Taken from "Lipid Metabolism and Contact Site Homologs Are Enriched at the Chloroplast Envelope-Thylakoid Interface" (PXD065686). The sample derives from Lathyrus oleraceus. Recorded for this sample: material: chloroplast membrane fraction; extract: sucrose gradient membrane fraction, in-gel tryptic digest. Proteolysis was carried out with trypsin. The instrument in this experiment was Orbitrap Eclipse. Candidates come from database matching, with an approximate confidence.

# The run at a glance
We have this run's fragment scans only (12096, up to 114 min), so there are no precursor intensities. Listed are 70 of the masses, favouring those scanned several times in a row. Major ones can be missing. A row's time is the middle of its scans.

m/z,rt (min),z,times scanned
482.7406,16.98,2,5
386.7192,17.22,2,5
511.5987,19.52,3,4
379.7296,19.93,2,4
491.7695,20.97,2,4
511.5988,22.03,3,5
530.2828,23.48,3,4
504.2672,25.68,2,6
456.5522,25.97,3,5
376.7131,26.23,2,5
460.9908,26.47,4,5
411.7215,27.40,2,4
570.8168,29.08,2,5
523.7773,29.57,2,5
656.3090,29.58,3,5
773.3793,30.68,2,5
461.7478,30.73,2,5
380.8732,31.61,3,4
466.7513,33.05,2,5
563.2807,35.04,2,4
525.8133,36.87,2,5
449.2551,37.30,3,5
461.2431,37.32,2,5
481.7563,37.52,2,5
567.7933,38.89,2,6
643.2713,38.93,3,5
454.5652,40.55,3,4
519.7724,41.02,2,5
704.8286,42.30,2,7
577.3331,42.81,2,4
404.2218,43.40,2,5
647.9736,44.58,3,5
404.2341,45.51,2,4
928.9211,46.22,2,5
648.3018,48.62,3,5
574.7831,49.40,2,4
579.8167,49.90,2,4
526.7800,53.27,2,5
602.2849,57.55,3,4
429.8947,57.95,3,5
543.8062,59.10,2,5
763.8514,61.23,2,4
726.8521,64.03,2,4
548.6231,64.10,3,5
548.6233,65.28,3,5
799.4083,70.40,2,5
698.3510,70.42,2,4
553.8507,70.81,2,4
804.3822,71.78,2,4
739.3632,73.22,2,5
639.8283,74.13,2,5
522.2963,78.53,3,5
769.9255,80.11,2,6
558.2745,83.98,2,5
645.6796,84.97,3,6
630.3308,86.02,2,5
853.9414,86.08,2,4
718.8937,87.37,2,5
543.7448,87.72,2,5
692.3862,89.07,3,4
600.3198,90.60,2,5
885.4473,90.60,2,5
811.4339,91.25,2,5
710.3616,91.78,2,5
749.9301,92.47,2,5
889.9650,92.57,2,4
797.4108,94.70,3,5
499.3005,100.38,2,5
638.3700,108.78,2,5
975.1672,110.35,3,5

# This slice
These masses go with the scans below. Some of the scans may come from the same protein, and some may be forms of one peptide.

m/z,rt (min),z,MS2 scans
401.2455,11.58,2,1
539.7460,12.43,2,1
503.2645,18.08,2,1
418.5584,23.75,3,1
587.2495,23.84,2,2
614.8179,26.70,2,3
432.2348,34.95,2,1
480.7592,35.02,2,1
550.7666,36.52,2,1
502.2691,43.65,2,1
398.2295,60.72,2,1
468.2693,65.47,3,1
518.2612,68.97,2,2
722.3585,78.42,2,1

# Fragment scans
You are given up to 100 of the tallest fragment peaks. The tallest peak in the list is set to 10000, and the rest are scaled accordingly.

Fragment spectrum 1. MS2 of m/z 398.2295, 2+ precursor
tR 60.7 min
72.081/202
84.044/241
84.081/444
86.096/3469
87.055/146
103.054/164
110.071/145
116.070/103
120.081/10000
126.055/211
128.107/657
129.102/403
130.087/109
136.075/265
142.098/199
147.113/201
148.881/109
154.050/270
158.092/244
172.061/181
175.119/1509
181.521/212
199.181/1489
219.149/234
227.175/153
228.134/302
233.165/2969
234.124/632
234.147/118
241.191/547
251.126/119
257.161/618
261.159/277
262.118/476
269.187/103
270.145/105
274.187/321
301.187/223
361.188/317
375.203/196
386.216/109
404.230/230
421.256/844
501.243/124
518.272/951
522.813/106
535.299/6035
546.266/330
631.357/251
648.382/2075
Annotation: nothing assigned
Candidate: no reliable match

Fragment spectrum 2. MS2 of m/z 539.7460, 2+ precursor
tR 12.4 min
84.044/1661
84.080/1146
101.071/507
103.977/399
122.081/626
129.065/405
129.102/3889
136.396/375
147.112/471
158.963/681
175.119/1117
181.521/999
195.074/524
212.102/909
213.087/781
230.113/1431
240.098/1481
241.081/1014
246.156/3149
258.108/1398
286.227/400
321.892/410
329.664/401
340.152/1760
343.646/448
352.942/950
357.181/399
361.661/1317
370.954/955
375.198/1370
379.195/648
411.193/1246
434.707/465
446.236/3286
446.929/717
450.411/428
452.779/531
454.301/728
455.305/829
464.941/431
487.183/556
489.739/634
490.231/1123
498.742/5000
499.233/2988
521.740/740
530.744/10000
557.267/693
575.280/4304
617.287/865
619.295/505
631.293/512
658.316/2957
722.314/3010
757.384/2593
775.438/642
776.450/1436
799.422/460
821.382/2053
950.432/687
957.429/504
Annotation:
* 175.119 = y1 +R
* 246.156 = y2 +A
* 375.198 = y3 +E
* 446.236 = y4 +A
* 575.280 = y5 +E
* 722.314 = y6 +M[Oxidation]
* 361.661 = y6²⁺
* 821.382 = y7 +V
* 411.193 = y7²⁺
* 950.432 = y8 +E
* 258.108 = b2 +QE
* 357.181 = b3 +V
* 557.267 = y5-H2O
* 658.316 = y6-CH4SO
* 329.664 = y6-CH4SO²⁺
* 757.384 = y7-CH4SO
* 379.195 = y7-CH4SO²⁺
* 240.098 = b2-H2O
* 241.081 = b2-NH3
* 340.152 = b3-NH3
* 487.183 = b4-NH3
* 101.071 = a1
* 230.113 = a2
* 530.744 = prec-H2O²⁺
* 84.044 = imm. E-H2O
Candidate: QEVM[Oxidation]EAEAR
Assignment confidence: firm
Close rivals: nothing close

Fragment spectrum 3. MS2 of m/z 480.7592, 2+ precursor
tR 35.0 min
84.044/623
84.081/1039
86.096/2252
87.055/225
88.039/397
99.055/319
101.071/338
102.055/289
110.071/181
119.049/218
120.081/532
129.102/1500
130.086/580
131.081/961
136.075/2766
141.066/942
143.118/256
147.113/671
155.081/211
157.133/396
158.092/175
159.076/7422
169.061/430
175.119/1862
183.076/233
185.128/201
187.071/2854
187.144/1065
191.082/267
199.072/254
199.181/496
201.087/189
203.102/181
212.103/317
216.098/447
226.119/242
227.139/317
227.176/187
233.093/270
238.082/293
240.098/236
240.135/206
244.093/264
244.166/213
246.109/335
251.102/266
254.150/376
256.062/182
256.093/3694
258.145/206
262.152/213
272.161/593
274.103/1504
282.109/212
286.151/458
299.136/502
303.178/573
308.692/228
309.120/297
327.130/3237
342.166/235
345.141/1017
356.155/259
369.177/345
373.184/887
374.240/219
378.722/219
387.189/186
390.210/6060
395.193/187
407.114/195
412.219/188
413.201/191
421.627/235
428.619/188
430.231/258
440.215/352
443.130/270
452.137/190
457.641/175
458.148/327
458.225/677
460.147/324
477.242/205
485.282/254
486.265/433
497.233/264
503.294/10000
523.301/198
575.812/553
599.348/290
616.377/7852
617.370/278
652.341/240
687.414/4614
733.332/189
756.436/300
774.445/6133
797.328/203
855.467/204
Annotation:
* 175.119 = y1 +R
* 303.178 = y2 +Q
* 390.210 = y3 +S
* 503.294 = y4 +I
* 616.377 = y5 +L
* 308.692 = y5²⁺
* 687.414 = y6 +A
* 774.445 = y7 +S
* 187.071 = b2 +DA
* 274.103 = b3 +S
* 345.141 = b4 +A
* 458.225 = b5 +L
* 158.092 = y1-NH3
* 286.151 = y2-NH3
* 373.184 = y3-NH3
* 485.282 = y4-H2O
* 486.265 = y4-NH3
* 599.348 = y5-NH3
* 756.436 = y7-H2O
* 378.722 = y7-H2O²⁺
* 169.061 = b2-H2O
* 256.093 = b3-H2O
* 327.130 = b4-H2O
* 440.215 = b5-H2O
* 88.039 = a1
* 159.076 = a2
* 246.109 = a3
* 430.231 = a5
* 157.133 = internal AL-CO
* 185.128 = internal AL
* 199.181 = internal LI-CO
* 216.098 = internal SQ
* 227.176 = internal LI
* 254.150 = internal SAL-H2O
* 272.161 = internal SAL
* 84.044 = imm. Q-NH3
* 86.096 = imm. L/I
* 101.071 = imm. Q
Candidate: DASALISQR
Assignment confidence: firm
Close rivals: nothing close

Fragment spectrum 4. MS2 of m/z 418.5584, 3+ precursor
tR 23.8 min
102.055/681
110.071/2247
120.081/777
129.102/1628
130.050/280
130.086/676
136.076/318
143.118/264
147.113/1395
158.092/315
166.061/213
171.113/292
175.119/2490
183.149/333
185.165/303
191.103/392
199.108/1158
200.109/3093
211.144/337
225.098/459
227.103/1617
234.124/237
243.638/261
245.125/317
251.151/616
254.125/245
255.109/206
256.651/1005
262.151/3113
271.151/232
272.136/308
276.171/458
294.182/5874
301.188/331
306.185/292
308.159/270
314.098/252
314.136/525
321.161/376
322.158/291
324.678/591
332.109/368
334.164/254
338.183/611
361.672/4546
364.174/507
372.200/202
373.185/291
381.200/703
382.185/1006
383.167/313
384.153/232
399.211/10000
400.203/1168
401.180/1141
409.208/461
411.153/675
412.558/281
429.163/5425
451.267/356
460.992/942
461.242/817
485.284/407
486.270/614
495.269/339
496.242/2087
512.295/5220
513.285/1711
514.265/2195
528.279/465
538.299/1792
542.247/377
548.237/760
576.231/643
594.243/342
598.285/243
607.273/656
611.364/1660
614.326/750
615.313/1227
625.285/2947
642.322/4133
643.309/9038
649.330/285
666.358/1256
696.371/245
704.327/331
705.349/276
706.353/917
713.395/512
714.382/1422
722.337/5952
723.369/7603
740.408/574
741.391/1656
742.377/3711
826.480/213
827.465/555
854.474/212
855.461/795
Annotation: nothing assigned
Candidate: unidentified
A peptide near this m/z would explain some peaks: IPESDFK, 2+, precursor 418.21. Ions: y1 147.113, b2 211.144, y2 294.182, y3 409.208, y4 496.242, b5 542.247, y5 625.285, y6 722.337

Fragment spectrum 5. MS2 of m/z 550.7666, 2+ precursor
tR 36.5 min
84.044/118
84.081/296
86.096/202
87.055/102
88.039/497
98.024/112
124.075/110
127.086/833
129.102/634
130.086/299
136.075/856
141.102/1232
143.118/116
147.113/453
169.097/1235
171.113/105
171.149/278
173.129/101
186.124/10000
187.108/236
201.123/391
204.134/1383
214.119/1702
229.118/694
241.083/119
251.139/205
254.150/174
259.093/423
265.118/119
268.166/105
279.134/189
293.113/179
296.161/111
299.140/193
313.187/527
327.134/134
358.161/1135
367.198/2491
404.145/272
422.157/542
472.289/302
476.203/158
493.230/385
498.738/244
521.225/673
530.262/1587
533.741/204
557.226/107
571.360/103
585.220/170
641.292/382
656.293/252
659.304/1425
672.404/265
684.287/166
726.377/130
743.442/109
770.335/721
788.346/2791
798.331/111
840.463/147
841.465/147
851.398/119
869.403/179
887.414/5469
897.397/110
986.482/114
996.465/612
Annotation:
* 147.113 = y1 +K
* 204.134 = y2 +G
* 367.198 = y3 +Y
* 530.262 = y4 +Y
* 659.304 = y5 +E
* 788.346 = y6 +E
* 887.414 = y7 +V
* 986.482 = y8 +V
* 214.119 = b2 +NV
* 313.187 = b3 +V
* 897.397 = b7
* 129.102 = y1-H2O
* 130.086 = y1-NH3
* 187.108 = y2-NH3
* 641.292 = y5-H2O
* 770.335 = y6-H2O
* 869.403 = y7-H2O
* 296.161 = b3-NH3
* 87.055 = a1
* 186.124 = a2
* 201.123 = internal VE-CO
* 229.118 = internal VE
* 241.083 = internal EE-H2O
* 259.093 = internal EE
* 265.118 = internal EY-CO
* 293.113 = internal EY
* 299.140 = internal YY-CO
* 327.134 = internal YY
* 358.161 = internal VEE
* 404.145 = internal EEY-H2O
* 422.157 = internal EEY
* 521.225 = internal VEEY
* 585.220 = internal EEYY
* 84.044 = imm. E-H2O
* 84.081 = imm. K-NH3
* 136.075 = imm. Y
Candidate: NVVEEYYGK
Assignment confidence: firm
Close rivals: nothing close

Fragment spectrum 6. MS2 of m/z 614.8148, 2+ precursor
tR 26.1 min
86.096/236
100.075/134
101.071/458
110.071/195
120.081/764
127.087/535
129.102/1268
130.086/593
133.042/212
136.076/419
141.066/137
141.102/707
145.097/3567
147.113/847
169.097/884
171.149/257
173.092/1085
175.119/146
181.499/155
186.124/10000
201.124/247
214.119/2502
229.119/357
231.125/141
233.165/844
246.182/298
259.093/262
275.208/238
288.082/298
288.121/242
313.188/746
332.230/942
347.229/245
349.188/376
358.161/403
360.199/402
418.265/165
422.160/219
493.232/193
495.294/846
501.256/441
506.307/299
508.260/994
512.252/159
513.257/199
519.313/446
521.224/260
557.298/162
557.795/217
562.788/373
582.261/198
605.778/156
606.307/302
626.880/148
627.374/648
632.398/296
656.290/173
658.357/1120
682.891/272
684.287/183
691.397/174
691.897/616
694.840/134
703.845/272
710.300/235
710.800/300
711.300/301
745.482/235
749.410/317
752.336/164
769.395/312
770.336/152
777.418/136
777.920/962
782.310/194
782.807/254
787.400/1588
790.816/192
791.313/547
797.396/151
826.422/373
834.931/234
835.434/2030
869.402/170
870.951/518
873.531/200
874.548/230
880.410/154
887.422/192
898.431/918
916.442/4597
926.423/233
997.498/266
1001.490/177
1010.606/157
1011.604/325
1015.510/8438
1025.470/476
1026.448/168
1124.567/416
Relative to scan 5, this peptide measures about 128.10 Da heavier. The peaks in common include scan 5's b2, b3 and y1. Shifted by that mass: that scan's y2 to 332.230 (y3 here), y3 to 495.294 (y4 here), y4 to 658.357 (y5 here), y5 to 787.400 (y6 here), y6 to 916.442 (y7 here).
Annotation:
* 147.113 = y1 +K
* 275.208 = y2 +K
* 332.230 = y3 +G
* 495.294 = y4 +Y
* 658.357 = y5 +Y
* 787.400 = y6 +E
* 916.442 = y7 +E
* 1015.510 = y8 +V
* 508.260 = y8²⁺
* 557.795 = y9²⁺ +V
* 214.119 = b2 +NV
* 313.188 = b3 +V
* 129.102 = y1-H2O
* 130.086 = y1-NH3
* 769.395 = y6-H2O
* 898.431 = y7-H2O
* 997.498 = y8-H2O
* 186.124 = a2
* 606.307 = prec-NH3²⁺
* 201.124 = internal VE-CO
* 229.119 = internal VE
* 259.093 = internal EE
* 349.188 = internal YGK
* 358.161 = internal VEE
* 422.160 = internal EEY
* 512.252 = internal YYGK
* 521.224 = internal VEEY
* 136.076 = imm. Y
Candidate: NVVEEYYGKK
Assignment confidence: firm
Close rivals: nothing close
Probable second peptide in the scan: TADGDEGGKHQLITATVK, 3+, precursor 614.32. Ions: b2 173.092, y2 246.182, b3 288.121, y3 347.229, y4 418.265, y5 519.313, y6 632.398, y7 745.482, y9 1010.606

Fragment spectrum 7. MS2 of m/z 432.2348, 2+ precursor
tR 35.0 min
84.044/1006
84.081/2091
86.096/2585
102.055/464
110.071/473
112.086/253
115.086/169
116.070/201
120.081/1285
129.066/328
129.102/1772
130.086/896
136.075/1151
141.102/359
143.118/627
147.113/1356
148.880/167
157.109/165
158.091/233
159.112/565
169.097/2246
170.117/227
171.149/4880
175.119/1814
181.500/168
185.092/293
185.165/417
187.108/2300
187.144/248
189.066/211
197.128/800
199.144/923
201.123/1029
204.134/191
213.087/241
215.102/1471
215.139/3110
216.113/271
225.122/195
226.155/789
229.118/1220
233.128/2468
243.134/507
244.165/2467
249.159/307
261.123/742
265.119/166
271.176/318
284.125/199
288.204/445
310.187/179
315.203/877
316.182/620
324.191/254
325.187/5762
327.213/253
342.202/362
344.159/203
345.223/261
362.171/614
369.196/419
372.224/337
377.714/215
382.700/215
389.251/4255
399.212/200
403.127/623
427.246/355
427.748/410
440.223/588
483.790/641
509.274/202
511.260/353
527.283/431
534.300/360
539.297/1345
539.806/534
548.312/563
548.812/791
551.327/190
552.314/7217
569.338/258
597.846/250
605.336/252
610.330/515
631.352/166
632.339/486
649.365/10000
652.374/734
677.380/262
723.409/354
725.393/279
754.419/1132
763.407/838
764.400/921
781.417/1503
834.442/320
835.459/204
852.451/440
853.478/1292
Annotation:
* 175.119 = y1 +R
* 288.204 = y2 +L
* 389.251 = y3 +T
* 552.314 = y4 +Y
* 649.365 = y5 +P
* 325.187 = y5²⁺
* 764.400 = y6 +D
* 382.700 = y6²⁺
* 215.102 = b2 +VD
* 157.109 = y1-H2O
* 158.091 = y1-NH3
* 271.176 = y2-NH3
* 372.224 = y3-NH3
* 534.300 = y4-H2O
* 631.352 = y5-H2O
* 632.339 = y5-NH3
* 316.182 = y5-H2O²⁺
* 187.108 = a2
* 185.092 = internal DP-CO
* 187.144 = internal TL-CO
* 197.128 = internal TL-H2O
* 213.087 = internal DP
* 215.139 = internal TL
* 233.128 = internal PY-CO
* 261.123 = internal PY
* 265.119 = internal YT
* 344.159 = internal PYT-H2O
* 362.171 = internal PYT
* 86.096 = imm. L/I
* 112.086 = imm. R-NH3
* 136.075 = imm. Y
Candidate: VDPYTLR
Assignment confidence: firm
Close rivals: nothing close

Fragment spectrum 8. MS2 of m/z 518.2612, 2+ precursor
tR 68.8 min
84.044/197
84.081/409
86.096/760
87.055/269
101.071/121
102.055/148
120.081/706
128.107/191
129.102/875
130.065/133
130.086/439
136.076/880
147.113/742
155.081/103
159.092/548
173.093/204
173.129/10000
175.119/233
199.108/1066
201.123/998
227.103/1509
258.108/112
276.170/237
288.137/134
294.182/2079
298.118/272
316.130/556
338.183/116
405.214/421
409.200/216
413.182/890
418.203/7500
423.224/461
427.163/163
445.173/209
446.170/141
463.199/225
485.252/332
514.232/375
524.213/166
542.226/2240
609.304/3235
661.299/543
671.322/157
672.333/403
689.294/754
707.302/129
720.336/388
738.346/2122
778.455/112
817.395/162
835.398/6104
Annotation:
* 147.113 = y1 +K
* 294.182 = y2 +F
* 423.224 = y3 +E
* 609.304 = y4 +W
* 738.346 = y5 +E
* 835.398 = y6 +P
* 418.203 = y6²⁺
* 201.123 = b2 +SL
* 129.102 = y1-H2O
* 130.086 = y1-NH3
* 276.170 = y2-H2O
* 405.214 = y3-H2O
* 720.336 = y5-H2O
* 817.395 = y6-H2O
* 409.200 = y6-H2O²⁺
* 173.129 = a2
* 199.108 = internal PE-CO
* 227.103 = internal PE
* 288.137 = internal EW-CO
* 298.118 = internal EW-H2O
* 316.130 = internal EW
* 413.182 = internal PEW
* 427.163 = internal EWE-H2O
* 445.173 = internal EWE
* 463.199 = internal WEF
* 542.226 = internal PEWE
* 689.294 = internal PEWEF
* 84.044 = imm. E-H2O
* 84.081 = imm. K-NH3
* 86.096 = imm. L/I
* 102.055 = imm. E
* 120.081 = imm. F
* 159.092 = imm. W
Candidate: SLPEWEFK
Assignment confidence: firm
Close rivals: nothing close

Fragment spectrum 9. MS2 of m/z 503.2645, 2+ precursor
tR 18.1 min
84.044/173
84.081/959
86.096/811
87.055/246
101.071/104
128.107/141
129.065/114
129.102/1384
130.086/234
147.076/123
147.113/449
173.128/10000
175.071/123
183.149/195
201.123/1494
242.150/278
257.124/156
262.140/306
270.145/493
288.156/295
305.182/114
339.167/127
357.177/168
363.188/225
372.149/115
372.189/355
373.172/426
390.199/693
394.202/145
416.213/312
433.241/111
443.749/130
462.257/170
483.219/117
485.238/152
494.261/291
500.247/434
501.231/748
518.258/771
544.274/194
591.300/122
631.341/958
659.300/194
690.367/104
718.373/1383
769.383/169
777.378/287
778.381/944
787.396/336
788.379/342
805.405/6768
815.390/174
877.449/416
Annotation:
* 147.113 = y1 +K
* 262.140 = y2 +D
* 390.199 = y3 +Q
* 518.258 = y4 +Q
* 631.341 = y5 +L
* 718.373 = y6 +S
* 805.405 = y7 +S
* 201.123 = b2 +SL
* 288.156 = b3 +S
* 129.102 = y1-H2O
* 130.086 = y1-NH3
* 372.189 = y3-H2O
* 373.172 = y3-NH3
* 500.247 = y4-H2O
* 501.231 = y4-NH3
* 787.396 = y7-H2O
* 788.379 = y7-NH3
* 394.202 = y7-H2O²⁺
* 270.145 = b3-H2O
* 357.177 = b4-H2O
* 173.128 = a2
* 494.261 = prec-H2O²⁺
* 147.076 = internal SS-CO
* 175.071 = internal SS
* 242.150 = internal LQ
* 257.124 = internal QQ
* 372.149 = internal QQD
* 416.213 = internal SSLQ
* 485.238 = internal LQQD
* 84.044 = imm. Q-NH3
* 84.081 = imm. K-NH3
* 86.096 = imm. L/I
* 101.071 = imm. Q
Candidate: SLSSLQQDK
Assignment confidence: firm
Close rivals: nothing close

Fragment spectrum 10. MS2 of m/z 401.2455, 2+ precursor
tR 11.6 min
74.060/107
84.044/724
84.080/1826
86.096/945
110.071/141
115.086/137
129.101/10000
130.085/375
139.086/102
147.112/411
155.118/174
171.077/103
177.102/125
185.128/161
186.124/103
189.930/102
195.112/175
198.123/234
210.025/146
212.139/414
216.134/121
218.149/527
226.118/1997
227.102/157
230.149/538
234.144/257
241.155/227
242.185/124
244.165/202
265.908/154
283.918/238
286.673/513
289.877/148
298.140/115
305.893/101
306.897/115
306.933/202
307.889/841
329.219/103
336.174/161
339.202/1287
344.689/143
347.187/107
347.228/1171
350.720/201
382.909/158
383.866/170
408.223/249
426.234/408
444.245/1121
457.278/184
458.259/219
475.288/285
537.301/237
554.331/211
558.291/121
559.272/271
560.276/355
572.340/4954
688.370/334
Annotation:
* 147.112 = y1 +K
* 234.144 = y2 +S
* 347.228 = y3 +L
* 475.288 = y4 +Q
* 572.340 = y5 +P
* 286.673 = y5²⁺
* 350.720 = y6²⁺ +K
* 230.149 = b2 +TK
* 129.101 = y1-H2O
* 130.085 = y1-NH3
* 216.134 = y2-H2O
* 329.219 = y3-H2O
* 457.278 = y4-H2O
* 458.259 = y4-NH3
* 554.331 = y5-H2O
* 212.139 = b2-H2O
* 74.060 = a1
* 339.202 = internal PQL
* 426.234 = internal PQLS
* 84.044 = imm. Q-NH3
* 84.080 = imm. K-NH3
* 86.096 = imm. L/I
Candidate: TKPQLSK
Assignment confidence: good
Close rivals: KTVQTPK, speculative

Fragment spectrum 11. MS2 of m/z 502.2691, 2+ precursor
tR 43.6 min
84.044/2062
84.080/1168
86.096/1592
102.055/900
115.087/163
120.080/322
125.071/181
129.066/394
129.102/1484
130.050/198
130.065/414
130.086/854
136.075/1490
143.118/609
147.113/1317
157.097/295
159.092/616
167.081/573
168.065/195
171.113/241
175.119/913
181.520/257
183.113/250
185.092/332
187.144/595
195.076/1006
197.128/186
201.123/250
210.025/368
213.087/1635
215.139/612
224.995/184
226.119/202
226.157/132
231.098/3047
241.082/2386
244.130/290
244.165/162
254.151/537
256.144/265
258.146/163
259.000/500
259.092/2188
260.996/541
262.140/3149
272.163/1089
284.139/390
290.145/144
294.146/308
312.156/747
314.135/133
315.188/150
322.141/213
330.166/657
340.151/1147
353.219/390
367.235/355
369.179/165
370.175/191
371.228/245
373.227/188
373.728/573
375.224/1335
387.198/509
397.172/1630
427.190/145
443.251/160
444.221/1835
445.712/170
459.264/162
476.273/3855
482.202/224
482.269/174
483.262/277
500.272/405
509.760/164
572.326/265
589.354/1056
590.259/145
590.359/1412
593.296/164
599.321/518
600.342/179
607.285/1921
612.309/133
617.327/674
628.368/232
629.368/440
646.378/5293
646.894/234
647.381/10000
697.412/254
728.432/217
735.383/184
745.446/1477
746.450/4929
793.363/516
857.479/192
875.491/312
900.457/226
Annotation:
* 147.113 = y1 +K
* 262.140 = y2 +D
* 375.224 = y3 +L
* 476.273 = y4 +T
* 589.354 = y5 +L
* 646.378 = y6 +G
* 745.446 = y7 +V
* 373.227 = y7²⁺
* 259.092 = b2 +EE
* 129.102 = y1-H2O
* 130.086 = y1-NH3
* 244.130 = y2-H2O
* 572.326 = y5-NH3
* 628.368 = y6-H2O
* 241.082 = b2-H2O
* 340.151 = b3-H2O
* 397.172 = b4-H2O
* 102.055 = a1
* 231.098 = a2
* 330.166 = a3
* 254.151 = internal GLT-H2O
* 272.163 = internal GLT
* 371.228 = internal VGLT
* 443.251 = internal LTLD
* 84.044 = imm. E-H2O
* 84.080 = imm. K-NH3
* 86.096 = imm. L/I
Candidate: EEVGLTLDK
Assignment confidence: firm
Close rivals: nothing close

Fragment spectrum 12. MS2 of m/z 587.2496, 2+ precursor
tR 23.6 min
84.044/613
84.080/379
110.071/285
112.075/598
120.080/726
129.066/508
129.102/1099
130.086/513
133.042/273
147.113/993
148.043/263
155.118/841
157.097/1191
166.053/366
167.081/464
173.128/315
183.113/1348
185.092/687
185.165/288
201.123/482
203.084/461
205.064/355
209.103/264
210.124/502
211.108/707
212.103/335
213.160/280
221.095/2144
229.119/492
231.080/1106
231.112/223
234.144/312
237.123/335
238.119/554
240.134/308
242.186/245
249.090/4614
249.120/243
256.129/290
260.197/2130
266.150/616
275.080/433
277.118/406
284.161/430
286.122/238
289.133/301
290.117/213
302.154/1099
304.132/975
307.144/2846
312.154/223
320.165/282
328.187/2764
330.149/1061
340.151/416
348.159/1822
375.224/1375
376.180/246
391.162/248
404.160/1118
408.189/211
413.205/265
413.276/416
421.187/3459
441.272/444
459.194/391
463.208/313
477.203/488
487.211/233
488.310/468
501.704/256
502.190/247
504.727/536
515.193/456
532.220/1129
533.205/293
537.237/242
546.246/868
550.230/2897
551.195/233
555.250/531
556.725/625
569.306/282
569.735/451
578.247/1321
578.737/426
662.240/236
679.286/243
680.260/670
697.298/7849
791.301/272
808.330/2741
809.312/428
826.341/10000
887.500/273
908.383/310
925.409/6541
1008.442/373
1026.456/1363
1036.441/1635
Annotation:
* 147.113 = y1 +K
* 307.144 = y2 +C[Carbamidomethyl]
* 421.187 = y3 +N
* 550.230 = y4 +E
* 697.298 = y5 +F
* 826.341 = y6 +E
* 925.409 = y7 +V
* 463.208 = y7²⁺
* 1026.456 = y8 +T
* 249.090 = b2 +M[Oxidation]T
* 348.159 = b3 +V
* 477.203 = b4 +E
* 129.102 = y1-H2O
* 130.086 = y1-NH3
* 289.133 = y2-H2O
* 290.117 = y2-NH3
* 404.160 = y3-NH3
* 532.220 = y4-H2O
* 533.205 = y4-NH3
* 679.286 = y5-H2O
* 340.151 = y5-H2O²⁺
* 808.330 = y6-H2O
* 809.312 = y6-NH3
* 908.383 = y7-NH3
* 1008.442 = y8-H2O
* 504.727 = y8-H2O²⁺
* 185.092 = b2-CH4SO
* 231.080 = b2-H2O
* 284.161 = b3-CH4SO
* 330.149 = b3-H2O
* 413.205 = b4-CH4SO
* 459.194 = b4-H2O
* 221.095 = a2
* 320.165 = a3
* 555.250 = prec-CH4SO²⁺
* 578.247 = prec-H2O²⁺
* 578.737 = prec-NH3²⁺
* 173.128 = internal TV-CO
* 183.113 = internal TV-H2O
* 201.123 = internal TV
* 211.108 = internal VE-H2O
* 229.119 = internal VE
* 275.080 = internal NC[Carbamidomethyl]
* 277.118 = internal EF
* 391.162 = internal FEN
* 551.195 = internal FENC[Carbamidomethyl]
* 84.044 = imm. E-H2O
* 84.080 = imm. K-NH3
* 120.080 = imm. F
* 133.042 = imm. C(cam)
Candidate: M[Oxidation]TVEFENC[Carbamidomethyl]K
Assignment confidence: firm
Close rivals: nothing close

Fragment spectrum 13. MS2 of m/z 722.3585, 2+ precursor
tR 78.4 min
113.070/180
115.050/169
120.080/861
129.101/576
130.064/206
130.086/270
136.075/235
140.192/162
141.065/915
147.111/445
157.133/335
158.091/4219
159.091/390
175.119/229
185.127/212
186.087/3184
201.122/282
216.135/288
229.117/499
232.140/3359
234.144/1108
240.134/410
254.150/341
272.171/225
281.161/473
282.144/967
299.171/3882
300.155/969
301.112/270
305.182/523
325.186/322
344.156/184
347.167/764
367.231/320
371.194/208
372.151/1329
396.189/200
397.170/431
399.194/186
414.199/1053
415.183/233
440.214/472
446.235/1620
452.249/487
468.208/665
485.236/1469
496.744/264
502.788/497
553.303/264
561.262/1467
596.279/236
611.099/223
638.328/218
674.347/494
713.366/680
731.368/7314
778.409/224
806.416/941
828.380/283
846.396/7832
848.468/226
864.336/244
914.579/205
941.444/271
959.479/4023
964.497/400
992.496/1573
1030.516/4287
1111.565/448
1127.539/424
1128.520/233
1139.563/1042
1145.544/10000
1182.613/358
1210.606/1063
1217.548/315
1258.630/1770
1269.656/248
Annotation:
* 175.119 = y1 +R
* 232.140 = y2 +G
* 347.167 = y3 +D
* 446.235 = y4 +V
* 561.262 = y5 +D
* 674.347 = y6 +L
* 731.368 = y7 +G
* 846.396 = y8 +D
* 959.479 = y9 +L
* 1030.516 = y10 +A
* 1145.544 = y11 +D
* 1258.630 = y12 +I
* 186.087 = b2 +NA
* 299.171 = b3 +I
* 414.199 = b4 +D
* 485.236 = b5 +A
* 828.380 = y8-H2O
* 415.183 = y8-NH3²⁺
* 1127.539 = y11-H2O
* 1128.520 = y11-NH3
* 281.161 = b3-H2O
* 282.144 = b3-NH3
* 396.189 = b4-H2O
* 397.170 = b4-NH3
* 468.208 = b5-NH3
* 158.091 = a2
* 157.133 = internal AI-CO
* 185.127 = internal AI
* 201.122 = internal ID-CO
* 229.117 = internal ID
* 300.155 = internal AID
* 371.194 = internal AIDA
Candidate: NAIDALDGLDVDGR
Assignment confidence: firm
Close rivals: nothing close

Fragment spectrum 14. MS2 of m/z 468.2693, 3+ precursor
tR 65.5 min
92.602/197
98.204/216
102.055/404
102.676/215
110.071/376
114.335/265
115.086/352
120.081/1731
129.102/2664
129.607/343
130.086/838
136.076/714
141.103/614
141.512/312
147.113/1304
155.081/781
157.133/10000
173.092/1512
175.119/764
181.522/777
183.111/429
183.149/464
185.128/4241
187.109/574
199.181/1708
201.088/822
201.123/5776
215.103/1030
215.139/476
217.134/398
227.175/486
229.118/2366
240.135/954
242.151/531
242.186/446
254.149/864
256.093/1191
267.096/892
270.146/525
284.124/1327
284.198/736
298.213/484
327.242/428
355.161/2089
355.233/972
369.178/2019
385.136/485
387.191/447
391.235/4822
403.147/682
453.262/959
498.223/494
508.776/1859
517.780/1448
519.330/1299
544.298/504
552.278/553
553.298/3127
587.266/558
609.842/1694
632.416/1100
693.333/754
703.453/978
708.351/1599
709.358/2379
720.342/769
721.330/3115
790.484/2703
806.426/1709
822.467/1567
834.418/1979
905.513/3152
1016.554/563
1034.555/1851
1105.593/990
Annotation:
* 147.113 = y1 +K
* 391.235 = y3 +PF
* 519.330 = y4 +K
* 632.416 = y5 +L
* 703.453 = y6 +A
* 790.484 = y7 +S
* 905.513 = y8 +D
* 453.262 = y8²⁺
* 1034.555 = y9 +E
* 517.780 = y9²⁺
* 1105.593 = y10 +A
* 553.298 = y10²⁺
* 609.842 = y11²⁺ +L
* 185.128 = b2 +AL
* 298.213 = b3 +L
* 129.102 = y1-H2O
* 130.086 = y1-NH3
* 508.776 = y9-H2O²⁺
* 544.298 = y10-H2O²⁺
* 157.133 = a2
* 173.092 = internal AE-CO
* 199.181 = internal LL-CO
* 201.088 = internal AE
* 227.175 = internal LL
* 242.186 = internal LK
* 387.191 = internal DSAL
* 403.147 = internal AEDS
* 102.055 = imm. E
* 120.081 = imm. F
Candidate: ALLAEDSALKPFK
Assignment confidence: firm
Close rivals: nothing close

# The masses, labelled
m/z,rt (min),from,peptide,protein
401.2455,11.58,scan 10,TKPQLSK,Uncharacterized protein (A0A9D4VKF0)
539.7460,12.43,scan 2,QEVM[Oxidation]EAEAR,"Photosynthetic NDH subunit of subcomplex B 4, chloroplastic (A0A9D5AFW4)"
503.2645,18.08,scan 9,SLSSLQQDK,DUF1990 domain-containing protein (A0A9D5AU14)
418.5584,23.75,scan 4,unlabelled,-
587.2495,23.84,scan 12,M[Oxidation]TVEFENC[Carbamidomethyl]K,"RuBisCO large subunit-binding protein subunit beta, chloroplastic (P08927)"
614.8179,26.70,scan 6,NVVEEYYGKK,SIR
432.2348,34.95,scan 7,VDPYTLR,Uncharacterized protein (A0A9D4XV02)
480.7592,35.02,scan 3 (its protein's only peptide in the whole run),DASALISQR,Uncharacterized protein (A0A9D4VIB0) (rests on one peptide)
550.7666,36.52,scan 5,NVVEEYYGK,SIR
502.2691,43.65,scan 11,EEVGLTLDK,"RuBisCO large subunit-binding protein subunit beta, chloroplastic (P08927)"
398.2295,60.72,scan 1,unlabelled,-
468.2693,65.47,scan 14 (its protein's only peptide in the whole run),ALLAEDSALKPFK,Uncharacterized protein (A0A9D4VVM5) (rests on one peptide)
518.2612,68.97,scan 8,SLPEWEFK,SIR
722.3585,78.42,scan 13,NAIDALDGLDVDGR,RRM domain-containing protein (A0A9D5AYW5)

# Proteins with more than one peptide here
- Scans 5, 6 and 8: 3 peptides of Sulfite reductase [ferredoxin], chloroplastic (SIR, Q75NZ0). These scans cover residues 384-393 and 399-406 of its 685 residues.
- Scans 11 and 12: 2 peptides of RuBisCO large subunit-binding protein subunit beta, chloroplastic (P08927). These scans cover residues 259-267 and 351-359 of its 595 residues.